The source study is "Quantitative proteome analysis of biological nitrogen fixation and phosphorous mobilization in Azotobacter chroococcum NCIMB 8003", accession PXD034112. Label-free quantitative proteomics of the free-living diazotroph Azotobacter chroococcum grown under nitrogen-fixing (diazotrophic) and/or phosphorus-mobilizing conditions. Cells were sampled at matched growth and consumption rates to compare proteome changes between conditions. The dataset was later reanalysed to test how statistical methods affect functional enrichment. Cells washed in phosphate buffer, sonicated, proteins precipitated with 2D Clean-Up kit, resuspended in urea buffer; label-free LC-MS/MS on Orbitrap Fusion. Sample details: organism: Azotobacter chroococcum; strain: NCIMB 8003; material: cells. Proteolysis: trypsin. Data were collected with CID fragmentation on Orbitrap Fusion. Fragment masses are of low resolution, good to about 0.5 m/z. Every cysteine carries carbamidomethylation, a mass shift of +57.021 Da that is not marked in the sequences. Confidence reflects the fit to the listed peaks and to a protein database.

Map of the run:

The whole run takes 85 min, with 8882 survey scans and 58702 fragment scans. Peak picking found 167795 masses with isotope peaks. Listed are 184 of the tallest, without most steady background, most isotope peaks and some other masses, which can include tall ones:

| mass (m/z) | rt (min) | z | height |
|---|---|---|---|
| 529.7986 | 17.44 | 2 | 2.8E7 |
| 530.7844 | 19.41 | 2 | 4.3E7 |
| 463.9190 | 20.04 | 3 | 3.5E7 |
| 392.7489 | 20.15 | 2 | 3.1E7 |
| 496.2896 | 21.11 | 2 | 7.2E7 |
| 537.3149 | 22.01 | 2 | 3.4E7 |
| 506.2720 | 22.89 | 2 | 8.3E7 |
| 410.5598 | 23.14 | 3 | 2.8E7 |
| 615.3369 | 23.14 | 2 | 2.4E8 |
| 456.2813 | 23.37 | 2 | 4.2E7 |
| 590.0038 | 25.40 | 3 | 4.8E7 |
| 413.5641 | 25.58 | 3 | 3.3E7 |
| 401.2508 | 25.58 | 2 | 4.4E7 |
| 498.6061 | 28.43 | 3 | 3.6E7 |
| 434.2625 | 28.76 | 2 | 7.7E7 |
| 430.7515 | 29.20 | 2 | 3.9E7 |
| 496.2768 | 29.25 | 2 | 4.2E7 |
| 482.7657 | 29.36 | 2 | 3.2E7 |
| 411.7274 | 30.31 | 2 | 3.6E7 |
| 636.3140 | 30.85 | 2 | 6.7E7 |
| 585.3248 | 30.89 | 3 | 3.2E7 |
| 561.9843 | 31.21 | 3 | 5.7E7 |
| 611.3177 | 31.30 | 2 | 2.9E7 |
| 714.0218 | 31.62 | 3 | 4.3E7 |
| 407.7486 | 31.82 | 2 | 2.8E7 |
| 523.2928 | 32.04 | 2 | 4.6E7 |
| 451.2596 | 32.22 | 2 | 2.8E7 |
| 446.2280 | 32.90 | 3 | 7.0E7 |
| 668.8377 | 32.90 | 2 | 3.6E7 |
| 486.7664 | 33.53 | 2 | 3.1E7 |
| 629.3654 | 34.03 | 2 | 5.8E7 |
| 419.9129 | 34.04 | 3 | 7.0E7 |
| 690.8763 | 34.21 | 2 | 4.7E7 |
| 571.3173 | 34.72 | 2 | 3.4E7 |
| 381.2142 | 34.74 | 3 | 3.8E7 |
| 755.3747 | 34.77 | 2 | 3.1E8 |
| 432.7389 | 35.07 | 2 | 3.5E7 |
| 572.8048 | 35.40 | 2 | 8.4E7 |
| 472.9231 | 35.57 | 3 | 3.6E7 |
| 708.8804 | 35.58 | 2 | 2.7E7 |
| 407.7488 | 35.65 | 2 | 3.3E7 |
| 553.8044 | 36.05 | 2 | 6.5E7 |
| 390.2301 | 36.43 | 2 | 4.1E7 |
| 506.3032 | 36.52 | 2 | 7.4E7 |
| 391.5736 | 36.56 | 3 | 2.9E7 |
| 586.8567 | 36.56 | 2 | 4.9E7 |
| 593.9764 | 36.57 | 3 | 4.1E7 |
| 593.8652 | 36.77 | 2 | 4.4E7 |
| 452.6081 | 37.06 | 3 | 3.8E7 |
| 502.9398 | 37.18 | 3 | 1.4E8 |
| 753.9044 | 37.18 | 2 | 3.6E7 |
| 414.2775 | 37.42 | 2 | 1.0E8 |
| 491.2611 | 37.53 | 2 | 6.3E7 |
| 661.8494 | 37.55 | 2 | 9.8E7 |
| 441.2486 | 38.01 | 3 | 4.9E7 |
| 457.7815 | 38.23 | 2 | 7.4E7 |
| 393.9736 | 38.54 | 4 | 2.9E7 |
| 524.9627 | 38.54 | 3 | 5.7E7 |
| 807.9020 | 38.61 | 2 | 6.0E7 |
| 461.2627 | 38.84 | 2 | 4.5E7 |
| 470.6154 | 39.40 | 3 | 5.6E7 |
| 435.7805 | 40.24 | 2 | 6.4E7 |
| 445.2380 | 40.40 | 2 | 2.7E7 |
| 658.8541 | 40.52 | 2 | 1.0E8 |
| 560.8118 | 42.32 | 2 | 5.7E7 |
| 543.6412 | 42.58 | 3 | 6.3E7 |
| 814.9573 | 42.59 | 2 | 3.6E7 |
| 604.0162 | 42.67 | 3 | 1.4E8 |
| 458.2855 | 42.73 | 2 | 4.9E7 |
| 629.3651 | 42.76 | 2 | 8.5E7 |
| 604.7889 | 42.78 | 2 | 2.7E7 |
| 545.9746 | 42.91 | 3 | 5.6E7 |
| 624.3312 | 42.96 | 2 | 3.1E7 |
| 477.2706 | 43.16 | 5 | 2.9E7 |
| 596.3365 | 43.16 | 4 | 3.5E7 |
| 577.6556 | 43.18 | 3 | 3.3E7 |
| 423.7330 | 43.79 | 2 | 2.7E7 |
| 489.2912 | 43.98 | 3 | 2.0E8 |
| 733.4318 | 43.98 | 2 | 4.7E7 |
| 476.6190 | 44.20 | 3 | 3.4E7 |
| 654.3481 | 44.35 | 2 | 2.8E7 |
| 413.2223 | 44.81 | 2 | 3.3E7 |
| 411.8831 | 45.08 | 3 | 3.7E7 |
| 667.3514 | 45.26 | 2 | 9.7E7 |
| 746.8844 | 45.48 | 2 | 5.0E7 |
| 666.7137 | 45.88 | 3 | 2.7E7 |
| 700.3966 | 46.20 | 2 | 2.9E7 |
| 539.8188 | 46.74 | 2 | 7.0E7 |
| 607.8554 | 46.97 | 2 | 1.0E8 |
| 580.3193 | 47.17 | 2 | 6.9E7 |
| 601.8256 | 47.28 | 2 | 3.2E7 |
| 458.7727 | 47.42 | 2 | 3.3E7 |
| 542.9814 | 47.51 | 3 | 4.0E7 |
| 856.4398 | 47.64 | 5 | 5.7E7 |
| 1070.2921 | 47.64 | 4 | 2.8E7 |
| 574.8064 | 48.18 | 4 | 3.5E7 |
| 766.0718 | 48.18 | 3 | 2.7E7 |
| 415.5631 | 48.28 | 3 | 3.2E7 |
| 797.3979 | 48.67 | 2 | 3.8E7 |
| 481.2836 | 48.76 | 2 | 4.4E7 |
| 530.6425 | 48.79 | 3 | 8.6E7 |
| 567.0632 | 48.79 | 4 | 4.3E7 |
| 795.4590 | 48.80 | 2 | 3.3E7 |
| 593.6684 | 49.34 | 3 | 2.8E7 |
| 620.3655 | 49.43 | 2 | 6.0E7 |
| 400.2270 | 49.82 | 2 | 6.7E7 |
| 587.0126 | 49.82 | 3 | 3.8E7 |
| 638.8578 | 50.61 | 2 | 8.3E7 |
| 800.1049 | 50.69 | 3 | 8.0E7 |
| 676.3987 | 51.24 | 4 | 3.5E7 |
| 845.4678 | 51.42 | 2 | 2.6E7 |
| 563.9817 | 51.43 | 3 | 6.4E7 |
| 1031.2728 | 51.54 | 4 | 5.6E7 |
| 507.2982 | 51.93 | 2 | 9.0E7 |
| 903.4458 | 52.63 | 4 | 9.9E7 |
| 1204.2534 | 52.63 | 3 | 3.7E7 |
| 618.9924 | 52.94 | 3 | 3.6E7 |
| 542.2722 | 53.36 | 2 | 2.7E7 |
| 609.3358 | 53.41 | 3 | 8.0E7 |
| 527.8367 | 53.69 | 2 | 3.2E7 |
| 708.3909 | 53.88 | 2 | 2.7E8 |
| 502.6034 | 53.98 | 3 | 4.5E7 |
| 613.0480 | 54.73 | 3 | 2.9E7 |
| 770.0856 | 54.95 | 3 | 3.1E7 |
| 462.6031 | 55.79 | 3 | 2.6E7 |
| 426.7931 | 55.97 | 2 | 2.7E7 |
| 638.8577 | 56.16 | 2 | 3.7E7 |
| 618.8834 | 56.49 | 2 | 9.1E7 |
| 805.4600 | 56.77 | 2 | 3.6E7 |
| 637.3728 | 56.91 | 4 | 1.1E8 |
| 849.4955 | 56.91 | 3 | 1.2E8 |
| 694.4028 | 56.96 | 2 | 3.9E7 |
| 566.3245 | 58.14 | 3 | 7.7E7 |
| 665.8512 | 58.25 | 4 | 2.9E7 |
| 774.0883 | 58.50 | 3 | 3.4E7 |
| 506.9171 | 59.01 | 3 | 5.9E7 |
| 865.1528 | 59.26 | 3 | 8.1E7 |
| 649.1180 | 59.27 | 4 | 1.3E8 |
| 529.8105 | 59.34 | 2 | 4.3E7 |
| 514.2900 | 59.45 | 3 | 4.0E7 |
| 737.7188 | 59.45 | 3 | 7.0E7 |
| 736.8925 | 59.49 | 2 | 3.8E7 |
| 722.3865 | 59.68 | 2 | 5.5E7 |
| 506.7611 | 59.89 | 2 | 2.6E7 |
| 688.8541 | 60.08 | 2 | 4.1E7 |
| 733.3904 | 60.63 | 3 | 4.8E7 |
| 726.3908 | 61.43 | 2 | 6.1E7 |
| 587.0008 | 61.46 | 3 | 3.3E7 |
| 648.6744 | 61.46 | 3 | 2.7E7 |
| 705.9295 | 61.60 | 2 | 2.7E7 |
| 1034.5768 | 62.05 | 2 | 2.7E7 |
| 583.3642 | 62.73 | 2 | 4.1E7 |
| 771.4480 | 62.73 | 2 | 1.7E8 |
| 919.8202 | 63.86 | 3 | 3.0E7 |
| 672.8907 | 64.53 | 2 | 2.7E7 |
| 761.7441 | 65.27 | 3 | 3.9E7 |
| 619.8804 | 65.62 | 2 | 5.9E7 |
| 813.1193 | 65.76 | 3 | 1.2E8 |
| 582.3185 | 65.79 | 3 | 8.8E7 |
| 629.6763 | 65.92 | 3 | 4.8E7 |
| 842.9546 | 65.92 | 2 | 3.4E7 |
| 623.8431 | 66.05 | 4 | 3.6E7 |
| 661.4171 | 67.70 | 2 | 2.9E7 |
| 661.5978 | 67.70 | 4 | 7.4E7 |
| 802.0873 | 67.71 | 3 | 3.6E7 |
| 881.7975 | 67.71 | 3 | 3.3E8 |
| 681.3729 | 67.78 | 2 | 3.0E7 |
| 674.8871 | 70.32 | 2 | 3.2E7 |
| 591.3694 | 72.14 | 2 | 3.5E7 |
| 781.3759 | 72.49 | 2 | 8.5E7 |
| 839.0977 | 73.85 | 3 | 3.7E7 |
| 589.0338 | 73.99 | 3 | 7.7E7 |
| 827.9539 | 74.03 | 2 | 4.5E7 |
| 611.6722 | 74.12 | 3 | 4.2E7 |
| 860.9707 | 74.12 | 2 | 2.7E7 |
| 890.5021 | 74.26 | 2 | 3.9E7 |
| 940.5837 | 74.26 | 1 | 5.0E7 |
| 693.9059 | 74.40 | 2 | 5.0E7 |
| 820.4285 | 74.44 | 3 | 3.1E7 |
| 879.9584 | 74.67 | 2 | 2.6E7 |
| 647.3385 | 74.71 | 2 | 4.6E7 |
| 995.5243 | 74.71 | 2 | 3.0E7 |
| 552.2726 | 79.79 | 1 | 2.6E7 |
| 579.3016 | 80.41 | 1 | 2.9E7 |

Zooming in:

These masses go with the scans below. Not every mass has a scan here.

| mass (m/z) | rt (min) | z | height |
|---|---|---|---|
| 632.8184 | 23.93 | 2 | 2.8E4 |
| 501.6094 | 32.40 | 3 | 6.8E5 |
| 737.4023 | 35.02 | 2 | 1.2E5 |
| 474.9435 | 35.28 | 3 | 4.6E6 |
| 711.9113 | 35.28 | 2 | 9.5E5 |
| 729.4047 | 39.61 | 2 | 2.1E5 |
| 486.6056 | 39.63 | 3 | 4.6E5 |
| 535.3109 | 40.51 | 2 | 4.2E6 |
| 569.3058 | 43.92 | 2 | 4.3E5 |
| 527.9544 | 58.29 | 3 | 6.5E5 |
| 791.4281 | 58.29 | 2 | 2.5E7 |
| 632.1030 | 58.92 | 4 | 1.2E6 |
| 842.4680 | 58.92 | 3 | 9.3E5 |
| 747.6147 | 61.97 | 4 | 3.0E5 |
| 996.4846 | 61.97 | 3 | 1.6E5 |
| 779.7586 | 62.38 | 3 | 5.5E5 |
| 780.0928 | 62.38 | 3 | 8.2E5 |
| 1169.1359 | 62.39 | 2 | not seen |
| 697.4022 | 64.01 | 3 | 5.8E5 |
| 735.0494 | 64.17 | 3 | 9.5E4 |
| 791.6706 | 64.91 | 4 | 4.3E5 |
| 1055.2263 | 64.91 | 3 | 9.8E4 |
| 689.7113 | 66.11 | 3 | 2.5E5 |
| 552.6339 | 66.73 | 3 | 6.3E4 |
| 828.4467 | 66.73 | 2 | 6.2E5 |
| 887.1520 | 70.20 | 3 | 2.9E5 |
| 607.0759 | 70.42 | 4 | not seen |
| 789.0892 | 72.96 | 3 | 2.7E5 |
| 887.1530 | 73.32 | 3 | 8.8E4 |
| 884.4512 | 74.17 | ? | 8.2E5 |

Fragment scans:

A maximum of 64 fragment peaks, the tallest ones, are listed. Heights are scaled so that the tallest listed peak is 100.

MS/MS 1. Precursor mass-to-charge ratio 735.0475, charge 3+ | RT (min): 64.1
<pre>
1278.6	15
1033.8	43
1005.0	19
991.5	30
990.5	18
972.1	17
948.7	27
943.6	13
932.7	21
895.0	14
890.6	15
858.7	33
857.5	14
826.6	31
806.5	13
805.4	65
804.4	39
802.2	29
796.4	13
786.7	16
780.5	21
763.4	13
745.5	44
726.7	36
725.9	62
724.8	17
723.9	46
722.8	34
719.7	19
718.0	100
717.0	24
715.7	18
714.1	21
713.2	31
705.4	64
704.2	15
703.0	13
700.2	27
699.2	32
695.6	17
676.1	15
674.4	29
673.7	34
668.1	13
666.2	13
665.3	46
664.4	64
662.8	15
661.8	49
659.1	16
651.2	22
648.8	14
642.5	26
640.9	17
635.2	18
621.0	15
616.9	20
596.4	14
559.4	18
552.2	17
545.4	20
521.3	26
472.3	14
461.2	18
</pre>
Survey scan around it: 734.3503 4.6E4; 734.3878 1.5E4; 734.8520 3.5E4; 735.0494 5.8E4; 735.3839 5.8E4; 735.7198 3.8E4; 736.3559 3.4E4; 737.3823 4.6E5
Potential peptides: {"HGLDEPFSEYGLLAEKIER": "99%"}
Ion assignments:
545.4,y4
674.4,y5
745.5,y6
858.7,y7
826.6,y14²⁺
948.7,y16²⁺
1005.0,y17²⁺
1033.8,y18²⁺
552.2,b5
796.4,b7
616.9,b11²⁺
673.7,b12²⁺
596.4,y10²⁺ or b16³⁺

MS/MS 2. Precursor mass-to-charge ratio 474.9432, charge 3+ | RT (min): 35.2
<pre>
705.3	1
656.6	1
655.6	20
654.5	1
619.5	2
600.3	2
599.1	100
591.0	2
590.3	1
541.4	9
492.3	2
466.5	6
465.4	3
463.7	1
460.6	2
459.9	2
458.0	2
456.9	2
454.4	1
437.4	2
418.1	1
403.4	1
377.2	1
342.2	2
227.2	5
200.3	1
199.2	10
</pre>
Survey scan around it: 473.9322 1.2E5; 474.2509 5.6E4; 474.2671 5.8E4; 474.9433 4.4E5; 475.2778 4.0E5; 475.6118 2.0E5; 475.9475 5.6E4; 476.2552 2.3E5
Potential peptides: {"LLDYLKGKDTTR": "99%"}
Ion assignments:
459.9,y8²⁺
541.4,y9²⁺
599.1,y10²⁺
655.6,y11²⁺
227.2,b2
342.2,b3
466.5,b8²⁺
199.2,a2

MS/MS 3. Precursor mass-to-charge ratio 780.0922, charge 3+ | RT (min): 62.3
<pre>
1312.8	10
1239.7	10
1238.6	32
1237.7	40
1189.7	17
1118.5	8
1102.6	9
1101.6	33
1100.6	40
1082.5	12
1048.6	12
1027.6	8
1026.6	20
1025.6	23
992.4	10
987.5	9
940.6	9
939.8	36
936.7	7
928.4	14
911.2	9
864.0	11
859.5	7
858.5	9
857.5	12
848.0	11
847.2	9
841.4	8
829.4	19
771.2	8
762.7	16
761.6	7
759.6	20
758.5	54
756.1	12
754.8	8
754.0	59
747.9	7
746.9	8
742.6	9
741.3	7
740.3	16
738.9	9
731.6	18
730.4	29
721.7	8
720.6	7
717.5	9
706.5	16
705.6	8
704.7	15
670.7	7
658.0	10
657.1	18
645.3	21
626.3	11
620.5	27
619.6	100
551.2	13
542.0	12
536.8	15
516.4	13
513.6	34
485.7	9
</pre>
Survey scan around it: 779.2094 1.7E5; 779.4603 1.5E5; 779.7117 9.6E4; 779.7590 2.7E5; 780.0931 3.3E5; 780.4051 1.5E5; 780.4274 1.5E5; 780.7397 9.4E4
Potential peptides: {"EKADSLSQAGLPDPAVLEIQQK with an M+1 precursor": "99%"}
Ion assignments:
516.4,y4
645.3,y5
758.5,y6
857.5,y7
928.4,y8
1025.6,y9
513.6,y9²⁺
1237.7,y11
619.6,y11²⁺
704.7,y13²⁺
987.5,b10
1100.6,b11
551.2,b11²⁺
1312.8,b13
657.1,b13²⁺
847.2,b17²⁺
626.3,b6-H2O
841.4,b8-H2O
542.0,b11-H2O²⁺
759.6,y6 iso1
858.5,y7 iso1
1101.6,b11 iso1
1238.6,y11 iso1

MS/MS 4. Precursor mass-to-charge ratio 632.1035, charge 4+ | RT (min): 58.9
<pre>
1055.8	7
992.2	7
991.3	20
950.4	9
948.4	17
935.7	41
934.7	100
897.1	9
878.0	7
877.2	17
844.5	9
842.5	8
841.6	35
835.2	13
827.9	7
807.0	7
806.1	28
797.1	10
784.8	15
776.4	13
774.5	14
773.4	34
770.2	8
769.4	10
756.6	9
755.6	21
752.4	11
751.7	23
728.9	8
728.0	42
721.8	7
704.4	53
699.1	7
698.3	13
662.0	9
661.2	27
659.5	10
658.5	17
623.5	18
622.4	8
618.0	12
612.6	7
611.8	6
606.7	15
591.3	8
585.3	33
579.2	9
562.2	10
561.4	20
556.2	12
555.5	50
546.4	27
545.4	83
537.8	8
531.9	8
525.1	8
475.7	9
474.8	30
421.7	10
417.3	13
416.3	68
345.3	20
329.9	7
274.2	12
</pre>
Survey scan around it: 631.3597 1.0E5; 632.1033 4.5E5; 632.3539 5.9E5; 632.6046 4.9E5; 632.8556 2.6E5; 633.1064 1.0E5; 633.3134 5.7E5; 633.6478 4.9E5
Potential peptides: {"AQLEEIAKAKQADLTAADLEAAVR": "99%"}
Ion assignments:
274.2,y2
345.3,y3
416.3,y4
545.4,y5
658.5,y6
329.9,y6²⁺
773.4,y7
844.5,y8
591.3,y17³⁺
776.4,y22³⁺
755.6,b14²⁺
806.1,b15²⁺
841.6,b16²⁺
934.7,b18²⁺
991.3,b19²⁺
1055.8,b20²⁺
704.4,b20³⁺
728.0,b21³⁺
797.1,b15-H2O²⁺
877.2,b17²⁺ or y17-H2O²⁺
417.3,y4 iso1
546.4,y5 iso1
659.5,y6 iso1
774.5,y7 iso1

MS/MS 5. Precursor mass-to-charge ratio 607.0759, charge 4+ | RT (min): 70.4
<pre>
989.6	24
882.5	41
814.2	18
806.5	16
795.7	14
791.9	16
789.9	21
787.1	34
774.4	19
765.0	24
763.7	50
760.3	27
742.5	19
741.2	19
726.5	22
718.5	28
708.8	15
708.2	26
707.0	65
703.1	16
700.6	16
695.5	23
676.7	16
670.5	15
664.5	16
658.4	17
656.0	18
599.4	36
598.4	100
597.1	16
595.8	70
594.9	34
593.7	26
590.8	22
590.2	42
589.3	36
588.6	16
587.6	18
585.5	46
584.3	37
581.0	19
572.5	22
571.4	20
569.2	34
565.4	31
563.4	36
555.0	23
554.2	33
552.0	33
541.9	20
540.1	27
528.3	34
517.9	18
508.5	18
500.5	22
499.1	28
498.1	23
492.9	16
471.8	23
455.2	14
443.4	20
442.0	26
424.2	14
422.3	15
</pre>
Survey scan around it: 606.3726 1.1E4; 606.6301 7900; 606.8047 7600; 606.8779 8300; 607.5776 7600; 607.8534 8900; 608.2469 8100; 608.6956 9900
Potential peptides: unassigned

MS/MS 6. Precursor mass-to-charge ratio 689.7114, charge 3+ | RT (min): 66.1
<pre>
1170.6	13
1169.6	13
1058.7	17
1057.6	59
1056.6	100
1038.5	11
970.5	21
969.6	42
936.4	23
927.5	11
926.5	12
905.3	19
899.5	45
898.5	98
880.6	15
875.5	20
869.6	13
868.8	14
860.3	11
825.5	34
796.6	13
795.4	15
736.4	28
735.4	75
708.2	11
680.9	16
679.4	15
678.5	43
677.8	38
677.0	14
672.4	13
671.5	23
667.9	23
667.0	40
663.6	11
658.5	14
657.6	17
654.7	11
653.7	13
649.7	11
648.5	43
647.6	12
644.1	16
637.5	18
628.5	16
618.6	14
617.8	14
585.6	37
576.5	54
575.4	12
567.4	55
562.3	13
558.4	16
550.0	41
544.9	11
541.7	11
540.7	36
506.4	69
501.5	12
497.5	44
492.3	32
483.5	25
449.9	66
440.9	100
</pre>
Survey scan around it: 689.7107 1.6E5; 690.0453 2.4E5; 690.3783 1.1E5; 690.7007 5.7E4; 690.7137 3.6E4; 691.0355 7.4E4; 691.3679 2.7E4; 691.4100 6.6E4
Potential peptides: {"EGFKIAHDISAYSFVALAK": "99%"}
Ion assignments:
501.5,y5
648.5,y6
735.4,y7
898.5,y8
1056.6,y10
575.4,b5
506.4,b9²⁺
550.0,b10²⁺
667.0,b12²⁺
497.5,b9-H2O²⁺
449.9,b8²⁺ or y8²⁺
576.5,b11-H2O²⁺ or y11-H2O²⁺
585.6,y11²⁺ or b11²⁺
969.6,y9 or y18²⁺
1169.6,y11 or b11
736.4,y7 iso1
899.5,y8 iso1
1057.6,y10 iso1

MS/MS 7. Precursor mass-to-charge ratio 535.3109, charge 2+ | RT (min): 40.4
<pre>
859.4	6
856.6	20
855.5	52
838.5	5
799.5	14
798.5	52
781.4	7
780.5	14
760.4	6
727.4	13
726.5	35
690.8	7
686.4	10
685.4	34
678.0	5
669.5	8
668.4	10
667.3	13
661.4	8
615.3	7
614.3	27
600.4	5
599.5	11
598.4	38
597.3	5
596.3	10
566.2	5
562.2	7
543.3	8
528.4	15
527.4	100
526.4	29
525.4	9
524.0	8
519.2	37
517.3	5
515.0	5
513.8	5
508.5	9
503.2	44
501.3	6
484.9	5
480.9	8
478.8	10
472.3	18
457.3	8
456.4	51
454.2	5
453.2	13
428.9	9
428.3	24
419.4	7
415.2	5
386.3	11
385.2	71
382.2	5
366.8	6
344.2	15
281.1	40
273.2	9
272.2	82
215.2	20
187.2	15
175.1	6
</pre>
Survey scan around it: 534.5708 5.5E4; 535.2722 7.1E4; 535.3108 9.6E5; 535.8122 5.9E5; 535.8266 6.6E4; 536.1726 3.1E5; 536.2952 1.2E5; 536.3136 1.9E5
Potential peptides: {"TLEQAAALPR": "99%"}
Ion assignments:
175.1,y1
272.2,y2
385.2,y3
456.4,y4
527.4,y5
598.4,y6
726.5,y7
855.5,y8
428.3,y8²⁺
484.9,y9²⁺
215.2,b2
344.2,b3
472.3,b4
543.3,b5
614.3,b6
685.4,b7
798.5,b8
838.5,y8-NH3
525.4,b5-H2O
596.3,b6-H2O
667.3,b7-H2O
780.5,b8-H2O
187.2,a2
526.4,parent-H2O²⁺
386.3,y3 iso1
457.3,y4 iso1
528.4,y5 iso1
599.5,y6 iso1
615.3,b6 iso1
686.4,b7 iso1
727.4,y7 iso1
799.5,b8 iso1
856.6,y8 iso1

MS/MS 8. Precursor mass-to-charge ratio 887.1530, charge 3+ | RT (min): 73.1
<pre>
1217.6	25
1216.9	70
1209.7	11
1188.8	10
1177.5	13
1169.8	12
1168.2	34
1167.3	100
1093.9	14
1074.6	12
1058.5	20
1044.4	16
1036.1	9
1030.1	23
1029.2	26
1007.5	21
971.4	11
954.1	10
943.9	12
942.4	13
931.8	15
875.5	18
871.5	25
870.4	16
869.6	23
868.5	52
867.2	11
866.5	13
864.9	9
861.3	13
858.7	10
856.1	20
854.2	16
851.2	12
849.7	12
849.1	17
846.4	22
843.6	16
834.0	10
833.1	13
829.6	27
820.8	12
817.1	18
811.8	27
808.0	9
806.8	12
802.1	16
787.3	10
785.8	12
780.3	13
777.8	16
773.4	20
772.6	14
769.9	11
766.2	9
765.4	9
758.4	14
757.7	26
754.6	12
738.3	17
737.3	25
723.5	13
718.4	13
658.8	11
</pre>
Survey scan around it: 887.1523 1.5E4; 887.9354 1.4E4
Potential peptides: {"NLVFEGDLVLITKGDAGAQGGTNTLR": "90%"}
Ion assignments:
718.4,y7
846.4,y8
1167.3,y23²⁺
1216.9,y24²⁺
843.6,b16²⁺

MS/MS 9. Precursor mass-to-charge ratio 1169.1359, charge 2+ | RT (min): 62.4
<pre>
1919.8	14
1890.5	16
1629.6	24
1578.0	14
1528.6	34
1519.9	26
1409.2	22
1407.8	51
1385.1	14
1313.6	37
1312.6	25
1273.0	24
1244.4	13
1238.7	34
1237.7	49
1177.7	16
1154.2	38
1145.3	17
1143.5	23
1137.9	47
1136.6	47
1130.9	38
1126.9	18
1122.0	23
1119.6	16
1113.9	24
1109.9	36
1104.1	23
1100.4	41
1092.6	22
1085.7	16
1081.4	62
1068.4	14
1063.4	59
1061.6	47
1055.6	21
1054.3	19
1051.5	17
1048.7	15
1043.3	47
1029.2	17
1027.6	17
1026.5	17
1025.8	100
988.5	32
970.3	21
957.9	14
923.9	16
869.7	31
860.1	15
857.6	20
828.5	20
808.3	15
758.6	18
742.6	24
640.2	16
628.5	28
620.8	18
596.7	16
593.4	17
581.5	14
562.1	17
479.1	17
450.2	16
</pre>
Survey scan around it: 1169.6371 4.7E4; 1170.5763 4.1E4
Potential peptides: {"EKADSLSQAGLPDPAVLEIQQK": "90%"}
Ion assignments:
758.6,y6
857.6,y7
1025.8,y9
1237.7,y11
1407.8,y13
1100.4,b11
1312.6,b13
970.3,b10-NH3
1238.7,y11 iso1

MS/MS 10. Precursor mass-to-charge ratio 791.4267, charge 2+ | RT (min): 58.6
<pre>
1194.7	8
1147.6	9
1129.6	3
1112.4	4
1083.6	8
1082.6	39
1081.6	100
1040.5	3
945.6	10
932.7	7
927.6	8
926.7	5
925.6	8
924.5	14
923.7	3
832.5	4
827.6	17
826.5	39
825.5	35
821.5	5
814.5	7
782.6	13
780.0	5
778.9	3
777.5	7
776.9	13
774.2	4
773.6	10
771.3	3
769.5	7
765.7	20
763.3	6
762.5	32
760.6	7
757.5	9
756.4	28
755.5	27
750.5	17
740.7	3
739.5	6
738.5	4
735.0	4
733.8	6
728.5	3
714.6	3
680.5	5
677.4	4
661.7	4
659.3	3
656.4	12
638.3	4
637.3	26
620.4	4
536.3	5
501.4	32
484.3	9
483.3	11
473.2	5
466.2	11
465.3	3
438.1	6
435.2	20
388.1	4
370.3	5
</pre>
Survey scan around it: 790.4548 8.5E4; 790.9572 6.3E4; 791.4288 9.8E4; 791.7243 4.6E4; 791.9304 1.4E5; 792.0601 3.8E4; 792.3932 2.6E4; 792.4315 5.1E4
Potential peptides: {"TGTQLPYAITTPYR": "99%"}
Ion assignments:
435.2,y3
536.3,y4
637.3,y5
750.5,y6
821.5,y7
1081.6,y9
1194.7,y10
501.4,b5
832.5,b8
945.6,b9
1147.6,b11
620.4,y5-NH3
370.3,b4-H2O
483.3,b5-H2O
814.5,b8-H2O
927.6,b9-H2O
1129.6,b11-H2O
782.6,parent-H2O²⁺
638.3,y5 iso1
1082.6,y9 iso1

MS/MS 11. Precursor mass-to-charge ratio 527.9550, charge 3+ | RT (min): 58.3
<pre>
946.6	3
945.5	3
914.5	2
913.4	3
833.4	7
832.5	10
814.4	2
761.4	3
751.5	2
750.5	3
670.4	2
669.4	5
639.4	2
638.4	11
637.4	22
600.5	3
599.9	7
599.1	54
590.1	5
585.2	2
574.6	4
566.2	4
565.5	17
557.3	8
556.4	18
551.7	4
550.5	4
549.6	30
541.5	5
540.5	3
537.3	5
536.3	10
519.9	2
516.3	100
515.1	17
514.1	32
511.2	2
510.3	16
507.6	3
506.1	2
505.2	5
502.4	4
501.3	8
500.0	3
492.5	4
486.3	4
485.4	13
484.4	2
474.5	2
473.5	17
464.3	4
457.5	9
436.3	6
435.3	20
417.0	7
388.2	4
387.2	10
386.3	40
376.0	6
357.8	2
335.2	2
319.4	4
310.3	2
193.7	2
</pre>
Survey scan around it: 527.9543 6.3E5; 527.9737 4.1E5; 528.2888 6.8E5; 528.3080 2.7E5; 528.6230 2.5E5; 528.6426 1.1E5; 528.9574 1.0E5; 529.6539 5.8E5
Same neutral mass as scan 10, in a different charge state and at about the same time. The peaks in common include that scan's b5, b8, b9, y3, y4, y5 and y6.
Potential peptides: {"TGTQLPYAITTPYR": "90%"}
Ion assignments:
435.3,y3
536.3,y4
637.4,y5
750.5,y6
541.5,y9²⁺
501.3,b5
761.4,b7
832.5,b8
945.5,b9
473.5,b9²⁺
574.6,b11²⁺
565.5,b11-H2O²⁺
436.3,y3 iso1
638.4,y5 iso1
751.5,y6 iso1

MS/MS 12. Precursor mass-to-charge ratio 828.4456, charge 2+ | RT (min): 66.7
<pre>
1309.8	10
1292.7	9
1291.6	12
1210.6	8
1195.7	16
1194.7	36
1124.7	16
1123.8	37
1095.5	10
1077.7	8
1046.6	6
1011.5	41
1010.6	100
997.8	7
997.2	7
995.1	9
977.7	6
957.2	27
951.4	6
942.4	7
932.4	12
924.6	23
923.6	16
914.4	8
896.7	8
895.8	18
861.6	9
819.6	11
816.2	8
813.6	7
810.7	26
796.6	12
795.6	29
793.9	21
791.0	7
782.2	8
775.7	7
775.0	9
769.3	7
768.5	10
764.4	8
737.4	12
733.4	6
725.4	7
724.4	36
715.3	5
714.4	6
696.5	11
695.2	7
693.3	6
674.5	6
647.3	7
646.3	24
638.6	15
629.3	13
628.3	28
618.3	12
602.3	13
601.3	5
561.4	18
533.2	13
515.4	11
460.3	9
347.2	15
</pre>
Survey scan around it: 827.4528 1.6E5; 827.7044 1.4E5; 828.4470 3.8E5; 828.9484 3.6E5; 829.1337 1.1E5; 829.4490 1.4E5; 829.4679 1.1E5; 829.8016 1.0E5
Potential peptides: {"AGFGEAISQAYTITVK": "99%"}
Ion assignments:
347.2,y3
460.3,y4
561.4,y5
724.4,y6
795.6,y7
923.6,y8
1010.6,y9
1123.8,y10
1194.7,y11
764.4,y14²⁺
533.2,b6
646.3,b7
733.4,b8
861.6,b9
932.4,b10
1095.5,b11
1309.8,b13
515.4,b6-H2O
628.3,b7-H2O
914.4,b10-H2O
1077.7,b11-H2O
1291.6,b13-H2O
618.3,a7
819.6,parent-H2O²⁺
629.3,b7-H2O iso1
647.3,b7 iso1
725.4,y6 iso1
796.6,y7 iso1
1011.5,y9 iso1
1124.7,y10 iso1
1195.7,y11 iso1
1292.7,b13-H2O iso1

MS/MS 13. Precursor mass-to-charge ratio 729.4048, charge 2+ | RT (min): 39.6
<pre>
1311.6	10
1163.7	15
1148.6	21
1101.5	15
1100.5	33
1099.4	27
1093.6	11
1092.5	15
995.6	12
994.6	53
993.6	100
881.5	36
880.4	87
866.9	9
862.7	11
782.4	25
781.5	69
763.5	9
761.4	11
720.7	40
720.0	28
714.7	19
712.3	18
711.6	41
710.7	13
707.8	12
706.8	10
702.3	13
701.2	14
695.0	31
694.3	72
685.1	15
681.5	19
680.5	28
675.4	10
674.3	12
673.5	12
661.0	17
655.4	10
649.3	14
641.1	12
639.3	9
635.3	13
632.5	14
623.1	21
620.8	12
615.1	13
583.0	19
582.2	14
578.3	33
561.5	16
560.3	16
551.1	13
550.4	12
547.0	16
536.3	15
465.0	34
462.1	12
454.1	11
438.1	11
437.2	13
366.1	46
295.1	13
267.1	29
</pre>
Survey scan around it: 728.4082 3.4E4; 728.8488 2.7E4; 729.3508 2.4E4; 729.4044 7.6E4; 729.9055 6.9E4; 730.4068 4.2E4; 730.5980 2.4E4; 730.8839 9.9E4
Potential peptides: {"MYAVIVTGGKQYK": "99%"}
Ion assignments:
680.5,y6
781.5,y7
880.4,y8
993.6,y9
547.0,y10²⁺
1163.7,y11
295.1,b2
366.1,b3
578.3,b5
1148.6,b11
1311.6,b12
560.3,b5-H2O
267.1,a2
437.2,a4
550.4,a5
649.3,a6
720.7,parent-H2O²⁺
782.4,y7 iso1
881.5,y8 iso1
994.6,y9 iso1

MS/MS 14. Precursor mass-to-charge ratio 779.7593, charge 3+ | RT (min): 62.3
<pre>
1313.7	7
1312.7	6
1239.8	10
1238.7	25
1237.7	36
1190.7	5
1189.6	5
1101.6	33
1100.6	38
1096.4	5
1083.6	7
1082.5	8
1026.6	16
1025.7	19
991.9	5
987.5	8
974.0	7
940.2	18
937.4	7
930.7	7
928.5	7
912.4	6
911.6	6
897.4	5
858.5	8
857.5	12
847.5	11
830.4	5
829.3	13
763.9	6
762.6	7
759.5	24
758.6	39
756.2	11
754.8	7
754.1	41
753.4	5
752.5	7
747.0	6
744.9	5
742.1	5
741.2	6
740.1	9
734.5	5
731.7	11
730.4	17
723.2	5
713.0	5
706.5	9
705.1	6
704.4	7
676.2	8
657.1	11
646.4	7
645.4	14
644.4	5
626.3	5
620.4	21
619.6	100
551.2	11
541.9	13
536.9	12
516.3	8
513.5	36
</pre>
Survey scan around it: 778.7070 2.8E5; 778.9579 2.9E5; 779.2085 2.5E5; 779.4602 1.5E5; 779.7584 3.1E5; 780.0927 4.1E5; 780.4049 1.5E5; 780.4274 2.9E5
The same neutral mass as scan 9, in a different charge state and at about the same time. Recurring here: scan 9's b11, b13, y6, y7, y9 and y11.
Potential peptides: {"EKADSLSQAGLPDPAVLEIQQK": "99%"}
Ion assignments:
645.4,y5
758.6,y6
857.5,y7
1025.7,y9
513.5,y9²⁺
1237.7,y11
619.6,y11²⁺
676.2,y12²⁺
740.1,y14²⁺
644.4,b6
930.7,b9
987.5,b10
1100.6,b11
551.2,b11²⁺
1312.7,b13
657.1,b13²⁺
541.9,b11-H2O²⁺
646.4,y5 iso1
759.5,y6 iso1
858.5,y7 iso1
1026.6,y9 iso1
1101.6,b11 iso1
1238.7,y11 iso1

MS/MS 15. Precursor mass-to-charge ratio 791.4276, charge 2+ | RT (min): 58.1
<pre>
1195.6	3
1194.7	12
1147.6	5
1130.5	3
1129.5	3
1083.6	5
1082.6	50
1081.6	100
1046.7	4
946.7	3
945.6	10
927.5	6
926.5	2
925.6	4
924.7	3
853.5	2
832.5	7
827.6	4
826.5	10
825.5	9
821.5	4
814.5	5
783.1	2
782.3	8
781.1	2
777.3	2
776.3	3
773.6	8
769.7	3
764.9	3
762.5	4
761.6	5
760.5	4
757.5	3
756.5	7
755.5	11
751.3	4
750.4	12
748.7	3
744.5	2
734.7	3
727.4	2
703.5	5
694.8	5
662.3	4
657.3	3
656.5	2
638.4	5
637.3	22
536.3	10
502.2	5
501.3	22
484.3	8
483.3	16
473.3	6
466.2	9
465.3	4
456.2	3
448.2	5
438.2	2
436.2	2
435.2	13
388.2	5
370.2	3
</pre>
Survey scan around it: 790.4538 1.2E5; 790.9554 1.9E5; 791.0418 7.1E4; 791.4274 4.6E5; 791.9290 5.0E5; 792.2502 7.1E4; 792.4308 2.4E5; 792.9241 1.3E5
The same precursor as scan 10. The peaks in common include scan 10's b11, y3, y4, y5, y6, y7, y9 and y10.
Potential peptides: {"TGTQLPYAITTPYR": "99%"}
Ion assignments:
435.2,y3
536.3,y4
637.3,y5
750.4,y6
821.5,y7
1081.6,y9
1194.7,y10
388.2,b4
501.3,b5
832.5,b8
945.6,b9
1147.6,b11
370.2,b4-H2O
483.3,b5-H2O
744.5,b7-NH3
814.5,b8-H2O
927.5,b9-H2O
1129.5,b11-H2O
473.3,a5
436.2,y3 iso1
502.2,b5 iso1
638.4,y5 iso1
751.3,y6 iso1
946.7,b9 iso1
1082.6,y9 iso1
1195.6,y10 iso1

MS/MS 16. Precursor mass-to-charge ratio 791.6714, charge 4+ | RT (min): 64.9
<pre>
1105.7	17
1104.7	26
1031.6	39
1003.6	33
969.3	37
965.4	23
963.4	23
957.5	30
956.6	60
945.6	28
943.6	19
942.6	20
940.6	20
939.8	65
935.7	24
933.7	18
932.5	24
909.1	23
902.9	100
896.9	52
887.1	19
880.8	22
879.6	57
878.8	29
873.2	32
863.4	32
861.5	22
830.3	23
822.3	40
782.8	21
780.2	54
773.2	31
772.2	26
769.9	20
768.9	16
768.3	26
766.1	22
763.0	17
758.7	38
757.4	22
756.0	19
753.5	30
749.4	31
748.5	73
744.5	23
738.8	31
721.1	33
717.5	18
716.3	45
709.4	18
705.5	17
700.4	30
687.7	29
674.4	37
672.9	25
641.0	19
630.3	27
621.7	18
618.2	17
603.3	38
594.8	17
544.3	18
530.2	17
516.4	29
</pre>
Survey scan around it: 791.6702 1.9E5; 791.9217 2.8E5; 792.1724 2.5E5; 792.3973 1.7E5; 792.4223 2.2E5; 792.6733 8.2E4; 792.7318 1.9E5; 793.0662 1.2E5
Potential peptides: {"DGSAQAGIFHHLITLPTYHTAALSTDNLAK": "99%"}
Ion assignments:
748.5,y7
861.5,y8
932.5,y9
1003.6,y10
1104.7,y11
909.1,y17²⁺
822.3,y22³⁺
902.9,y25³⁺
530.2,b6
700.4,b8
674.4,b13²⁺
880.8,b17²⁺
830.3,b16²⁺ or b9-NH3
749.4,y7 iso1
1105.7,y11 iso1

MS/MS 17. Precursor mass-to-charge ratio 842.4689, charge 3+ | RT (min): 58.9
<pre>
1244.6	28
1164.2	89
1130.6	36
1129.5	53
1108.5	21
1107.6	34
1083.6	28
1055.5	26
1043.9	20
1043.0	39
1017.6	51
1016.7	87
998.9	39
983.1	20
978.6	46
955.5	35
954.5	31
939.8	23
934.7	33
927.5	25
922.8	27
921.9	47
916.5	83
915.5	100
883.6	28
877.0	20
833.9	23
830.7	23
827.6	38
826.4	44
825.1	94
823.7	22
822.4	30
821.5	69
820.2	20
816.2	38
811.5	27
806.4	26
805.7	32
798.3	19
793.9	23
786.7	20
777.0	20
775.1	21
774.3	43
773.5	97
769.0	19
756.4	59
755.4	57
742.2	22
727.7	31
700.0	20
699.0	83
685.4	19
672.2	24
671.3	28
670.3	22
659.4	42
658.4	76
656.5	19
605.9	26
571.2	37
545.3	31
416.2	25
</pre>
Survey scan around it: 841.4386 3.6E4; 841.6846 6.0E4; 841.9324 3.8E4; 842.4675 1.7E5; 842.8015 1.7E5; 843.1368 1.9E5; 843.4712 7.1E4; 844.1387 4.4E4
The same neutral mass as scan 4, in a different charge state and at about the same time. Recurring here: scan 4's b18²⁺, b20²⁺, y4, y5, y6 and y7.
Potential peptides: {"AQLEEIAKAKQADLTAADLEAAVR": "99%"}
Ion assignments:
416.2,y4
545.3,y5
658.4,y6
773.5,y7
915.5,y9
1016.7,y10
1129.5,y11
1244.6,y12
786.7,y15²⁺
921.9,y18²⁺
1043.0,y20²⁺
883.6,b8
954.5,b9
605.9,b11²⁺
699.0,b13²⁺
934.7,b18²⁺
1055.5,b20²⁺
755.4,b7 or b14²⁺
877.0,b17²⁺ or y17-H2O²⁺
659.4,y6 iso1
774.3,y7 iso1
1017.6,y10 iso1
1130.6,y11 iso1

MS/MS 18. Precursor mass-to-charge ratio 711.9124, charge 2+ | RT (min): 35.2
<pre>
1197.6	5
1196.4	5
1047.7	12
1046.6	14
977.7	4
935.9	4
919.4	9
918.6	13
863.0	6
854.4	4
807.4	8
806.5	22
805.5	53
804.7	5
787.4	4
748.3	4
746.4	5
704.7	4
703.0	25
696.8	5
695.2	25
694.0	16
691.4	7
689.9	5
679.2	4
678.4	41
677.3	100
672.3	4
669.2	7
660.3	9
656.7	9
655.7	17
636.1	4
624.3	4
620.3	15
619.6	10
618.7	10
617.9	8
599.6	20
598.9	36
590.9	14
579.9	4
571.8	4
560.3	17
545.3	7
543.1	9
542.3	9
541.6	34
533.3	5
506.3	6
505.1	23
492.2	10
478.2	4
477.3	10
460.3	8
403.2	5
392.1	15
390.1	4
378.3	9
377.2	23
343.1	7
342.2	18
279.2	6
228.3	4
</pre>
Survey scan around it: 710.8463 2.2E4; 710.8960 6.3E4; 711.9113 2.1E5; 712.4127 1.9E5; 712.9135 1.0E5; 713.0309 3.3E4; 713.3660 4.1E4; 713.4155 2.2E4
The same neutral mass as scan 2, in a different charge state and at about the same time. Recurring here: that scan's b3, y9²⁺, y10²⁺ and y11²⁺.
Potential peptides: {"LLDYLKGKDTTR": "99%"}
Ion assignments:
377.2,y3
492.2,y4
620.3,y5
677.3,y6
805.5,y7
403.2,y7²⁺
918.6,y8
541.6,y9²⁺
598.9,y10²⁺
655.7,y11²⁺
342.2,b3
505.1,b4
746.4,b6
1046.6,b9
660.3,y6-NH3
787.4,y7-H2O
477.3,a4
703.0,parent-H2O²⁺
506.3,b4 iso1
678.4,y6 iso1
806.5,y7 iso1
919.4,y8 iso1
1047.7,b9 iso1

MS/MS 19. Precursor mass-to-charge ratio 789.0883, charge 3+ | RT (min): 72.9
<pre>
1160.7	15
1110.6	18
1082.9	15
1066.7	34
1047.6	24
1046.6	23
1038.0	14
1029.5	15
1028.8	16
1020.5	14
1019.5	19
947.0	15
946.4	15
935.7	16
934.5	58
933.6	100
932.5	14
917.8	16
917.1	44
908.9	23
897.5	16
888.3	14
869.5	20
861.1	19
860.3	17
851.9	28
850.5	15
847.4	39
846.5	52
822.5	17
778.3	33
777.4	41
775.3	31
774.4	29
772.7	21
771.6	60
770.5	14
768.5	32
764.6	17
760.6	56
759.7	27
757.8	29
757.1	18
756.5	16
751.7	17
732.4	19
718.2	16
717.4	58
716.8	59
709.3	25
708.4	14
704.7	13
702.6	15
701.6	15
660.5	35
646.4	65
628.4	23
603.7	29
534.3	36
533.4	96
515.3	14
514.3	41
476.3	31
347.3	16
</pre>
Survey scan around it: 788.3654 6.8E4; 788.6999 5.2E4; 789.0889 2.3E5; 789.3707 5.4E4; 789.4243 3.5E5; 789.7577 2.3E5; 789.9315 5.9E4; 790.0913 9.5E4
Potential peptides: {"YQQLKDSGVDANLSSLLGEISK": "99%"}
Ion assignments:
347.3,y3
476.3,y4
646.4,y6
846.5,y8
933.6,y9
1046.6,y10
1160.7,y11
1019.5,b9
660.5,b12²⁺
716.8,b13²⁺
760.6,b14²⁺
1066.7,b20²⁺
628.4,y6-H2O
533.4,y5 or b4
917.1,y18²⁺ or b17²⁺
934.5,y9 iso1
1020.5,b9 iso1

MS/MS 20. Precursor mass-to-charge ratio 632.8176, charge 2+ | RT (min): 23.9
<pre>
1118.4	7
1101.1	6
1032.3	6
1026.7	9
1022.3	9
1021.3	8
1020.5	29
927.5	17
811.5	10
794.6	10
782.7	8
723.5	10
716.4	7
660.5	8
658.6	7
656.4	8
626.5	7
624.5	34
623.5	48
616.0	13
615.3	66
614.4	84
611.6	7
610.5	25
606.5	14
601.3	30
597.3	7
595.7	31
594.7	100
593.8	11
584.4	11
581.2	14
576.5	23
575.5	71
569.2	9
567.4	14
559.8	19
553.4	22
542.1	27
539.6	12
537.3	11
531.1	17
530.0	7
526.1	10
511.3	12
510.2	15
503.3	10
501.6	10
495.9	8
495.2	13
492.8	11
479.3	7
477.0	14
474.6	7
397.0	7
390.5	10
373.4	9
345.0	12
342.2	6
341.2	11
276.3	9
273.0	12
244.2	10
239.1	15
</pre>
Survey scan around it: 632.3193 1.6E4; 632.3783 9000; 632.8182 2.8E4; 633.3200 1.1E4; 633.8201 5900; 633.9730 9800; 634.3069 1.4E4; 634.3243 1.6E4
Potential peptides: {"DCHEIVGHAVK": "99%"}
Ion assignments:
610.5,y6
723.5,y7
495.2,y9²⁺
575.5,y10²⁺
542.1,b4
811.5,b7
474.6,b8²⁺
1118.4,b10
623.5,parent-H2O²⁺
611.6,y6 iso1

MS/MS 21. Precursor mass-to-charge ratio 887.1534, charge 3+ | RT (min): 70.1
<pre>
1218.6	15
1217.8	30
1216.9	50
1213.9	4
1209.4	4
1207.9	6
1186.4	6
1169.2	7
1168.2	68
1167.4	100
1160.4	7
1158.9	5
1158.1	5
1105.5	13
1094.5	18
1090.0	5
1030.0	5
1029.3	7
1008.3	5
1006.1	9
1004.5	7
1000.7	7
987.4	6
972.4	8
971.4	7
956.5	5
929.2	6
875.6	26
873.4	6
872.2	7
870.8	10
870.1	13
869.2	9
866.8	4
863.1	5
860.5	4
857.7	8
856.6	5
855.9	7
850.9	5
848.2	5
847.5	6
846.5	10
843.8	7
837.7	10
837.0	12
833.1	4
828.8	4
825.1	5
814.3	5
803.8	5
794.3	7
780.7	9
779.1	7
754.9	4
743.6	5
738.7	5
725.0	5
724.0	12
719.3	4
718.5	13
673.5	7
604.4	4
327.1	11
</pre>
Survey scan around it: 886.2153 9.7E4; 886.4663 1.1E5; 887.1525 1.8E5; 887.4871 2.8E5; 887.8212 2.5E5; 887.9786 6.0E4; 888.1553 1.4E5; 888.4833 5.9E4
The same precursor as scan 8, but 3 min earlier. Recurring here: that scan's y7, y8, y23²⁺ and y24²⁺.
Potential peptides: {"NLVFEGDLVLITKGDAGAQGGTNTLR": "99%"}
Ion assignments:
604.4,y5
718.5,y7
846.5,y8
673.5,y14²⁺
724.0,y15²⁺
780.7,y16²⁺
837.0,y17²⁺
1167.4,y23²⁺
1216.9,y24²⁺
327.1,b3
1213.9,b11
872.2,b17²⁺
719.3,y7 iso1
847.5,y8 iso1

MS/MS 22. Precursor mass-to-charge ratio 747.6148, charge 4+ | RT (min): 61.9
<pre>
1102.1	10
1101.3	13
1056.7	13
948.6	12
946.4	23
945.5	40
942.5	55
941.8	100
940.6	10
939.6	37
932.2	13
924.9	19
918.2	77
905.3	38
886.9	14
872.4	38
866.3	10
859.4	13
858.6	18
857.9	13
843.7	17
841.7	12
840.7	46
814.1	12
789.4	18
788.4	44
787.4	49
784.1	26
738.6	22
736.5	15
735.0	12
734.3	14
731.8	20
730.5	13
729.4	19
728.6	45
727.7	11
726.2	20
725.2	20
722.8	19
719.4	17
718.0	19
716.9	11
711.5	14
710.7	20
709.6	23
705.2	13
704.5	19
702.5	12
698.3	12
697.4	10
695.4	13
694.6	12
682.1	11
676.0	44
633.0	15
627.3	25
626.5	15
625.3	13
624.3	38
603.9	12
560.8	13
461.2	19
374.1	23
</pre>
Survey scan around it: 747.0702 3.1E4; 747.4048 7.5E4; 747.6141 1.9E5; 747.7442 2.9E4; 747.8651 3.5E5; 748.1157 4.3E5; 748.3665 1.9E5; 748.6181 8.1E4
Potential peptides: {"AIHYSNAGIKQPNDGIESFSAYYSHAF": "99%"}
Ion assignments:
374.1,y3
461.2,y4
624.3,y5
787.4,y6
945.5,y8
784.1,b15²⁺
840.7,b16²⁺
905.3,b17²⁺
948.6,b18²⁺
1101.3,b21²⁺
872.4,b24³⁺
941.8,b26³⁺
939.6,b18-H2O²⁺
625.3,y5 iso1
946.4,y8 iso1

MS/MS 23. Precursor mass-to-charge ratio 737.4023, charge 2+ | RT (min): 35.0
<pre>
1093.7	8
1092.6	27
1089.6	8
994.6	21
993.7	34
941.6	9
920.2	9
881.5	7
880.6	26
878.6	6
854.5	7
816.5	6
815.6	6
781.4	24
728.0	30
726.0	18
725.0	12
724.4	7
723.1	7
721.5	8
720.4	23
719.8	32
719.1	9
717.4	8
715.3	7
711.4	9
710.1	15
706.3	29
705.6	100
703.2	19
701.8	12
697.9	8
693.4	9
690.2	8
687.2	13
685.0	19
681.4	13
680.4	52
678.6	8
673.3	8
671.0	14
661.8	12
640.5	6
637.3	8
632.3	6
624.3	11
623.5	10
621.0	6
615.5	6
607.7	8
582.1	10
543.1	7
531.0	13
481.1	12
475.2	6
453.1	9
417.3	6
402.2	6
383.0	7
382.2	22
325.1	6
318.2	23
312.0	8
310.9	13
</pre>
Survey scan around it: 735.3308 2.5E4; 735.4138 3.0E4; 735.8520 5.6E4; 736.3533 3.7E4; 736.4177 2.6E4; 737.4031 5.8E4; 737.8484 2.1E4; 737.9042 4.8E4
Relative to scan 13, the neutral mass is about 15.99 Da heavier. Recurring here: scan 13's y6, y7, y8 and y9. Moved by the same mass: scan 13's b2 to 310.9, b3 to 382.2.
Potential peptides: {"M(+15.99)YAVIVTGGKQYK": "99%"}
Ion assignments:
623.5,y5
680.4,y6
781.4,y7
880.6,y8
993.7,y9
1092.6,y10
310.9,b2
382.2,b3
481.1,b4
693.4,b6
453.1,a4
728.0,parent-H2O²⁺
383.0,b3 iso1
681.4,y6 iso1
881.5,y8 iso1
994.6,y9 iso1
1093.7,y10 iso1

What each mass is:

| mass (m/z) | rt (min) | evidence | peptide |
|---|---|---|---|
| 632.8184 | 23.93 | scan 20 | DCHEIVGHAVK |
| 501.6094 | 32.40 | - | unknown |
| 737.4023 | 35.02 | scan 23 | M(+15.99)YAVIVTGGKQYK |
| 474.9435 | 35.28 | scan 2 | LLDYLKGKDTTR |
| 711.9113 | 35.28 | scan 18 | LLDYLKGKDTTR |
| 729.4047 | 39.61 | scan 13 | MYAVIVTGGKQYK |
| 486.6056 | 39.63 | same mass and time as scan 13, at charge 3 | MYAVIVTGGKQYK |
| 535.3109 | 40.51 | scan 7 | TLEQAAALPR |
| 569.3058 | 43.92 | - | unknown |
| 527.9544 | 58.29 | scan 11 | TGTQLPYAITTPYR |
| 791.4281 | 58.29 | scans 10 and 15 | TGTQLPYAITTPYR |
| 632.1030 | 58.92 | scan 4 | AQLEEIAKAKQADLTAADLEAAVR |
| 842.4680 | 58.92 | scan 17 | AQLEEIAKAKQADLTAADLEAAVR |
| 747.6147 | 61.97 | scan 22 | AIHYSNAGIKQPNDGIESFSAYYSHAF |
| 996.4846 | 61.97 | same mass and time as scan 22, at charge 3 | AIHYSNAGIKQPNDGIESFSAYYSHAF |
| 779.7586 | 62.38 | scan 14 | EKADSLSQAGLPDPAVLEIQQK |
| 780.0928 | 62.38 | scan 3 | EKADSLSQAGLPDPAVLEIQQK with an M+1 precursor |
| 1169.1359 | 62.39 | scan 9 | EKADSLSQAGLPDPAVLEIQQK |
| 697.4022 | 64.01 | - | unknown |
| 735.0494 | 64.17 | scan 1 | HGLDEPFSEYGLLAEKIER |
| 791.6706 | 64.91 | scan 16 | DGSAQAGIFHHLITLPTYHTAALSTDNLAK |
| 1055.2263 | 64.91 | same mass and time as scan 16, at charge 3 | DGSAQAGIFHHLITLPTYHTAALSTDNLAK |
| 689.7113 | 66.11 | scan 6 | EGFKIAHDISAYSFVALAK |
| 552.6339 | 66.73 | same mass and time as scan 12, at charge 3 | AGFGEAISQAYTITVK |
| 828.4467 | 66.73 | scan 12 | AGFGEAISQAYTITVK |
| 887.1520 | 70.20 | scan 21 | NLVFEGDLVLITKGDAGAQGGTNTLR |
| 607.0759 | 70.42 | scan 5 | unknown |
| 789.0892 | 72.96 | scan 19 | YQQLKDSGVDANLSSLLGEISK |
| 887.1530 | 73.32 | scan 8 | NLVFEGDLVLITKGDAGAQGGTNTLR |
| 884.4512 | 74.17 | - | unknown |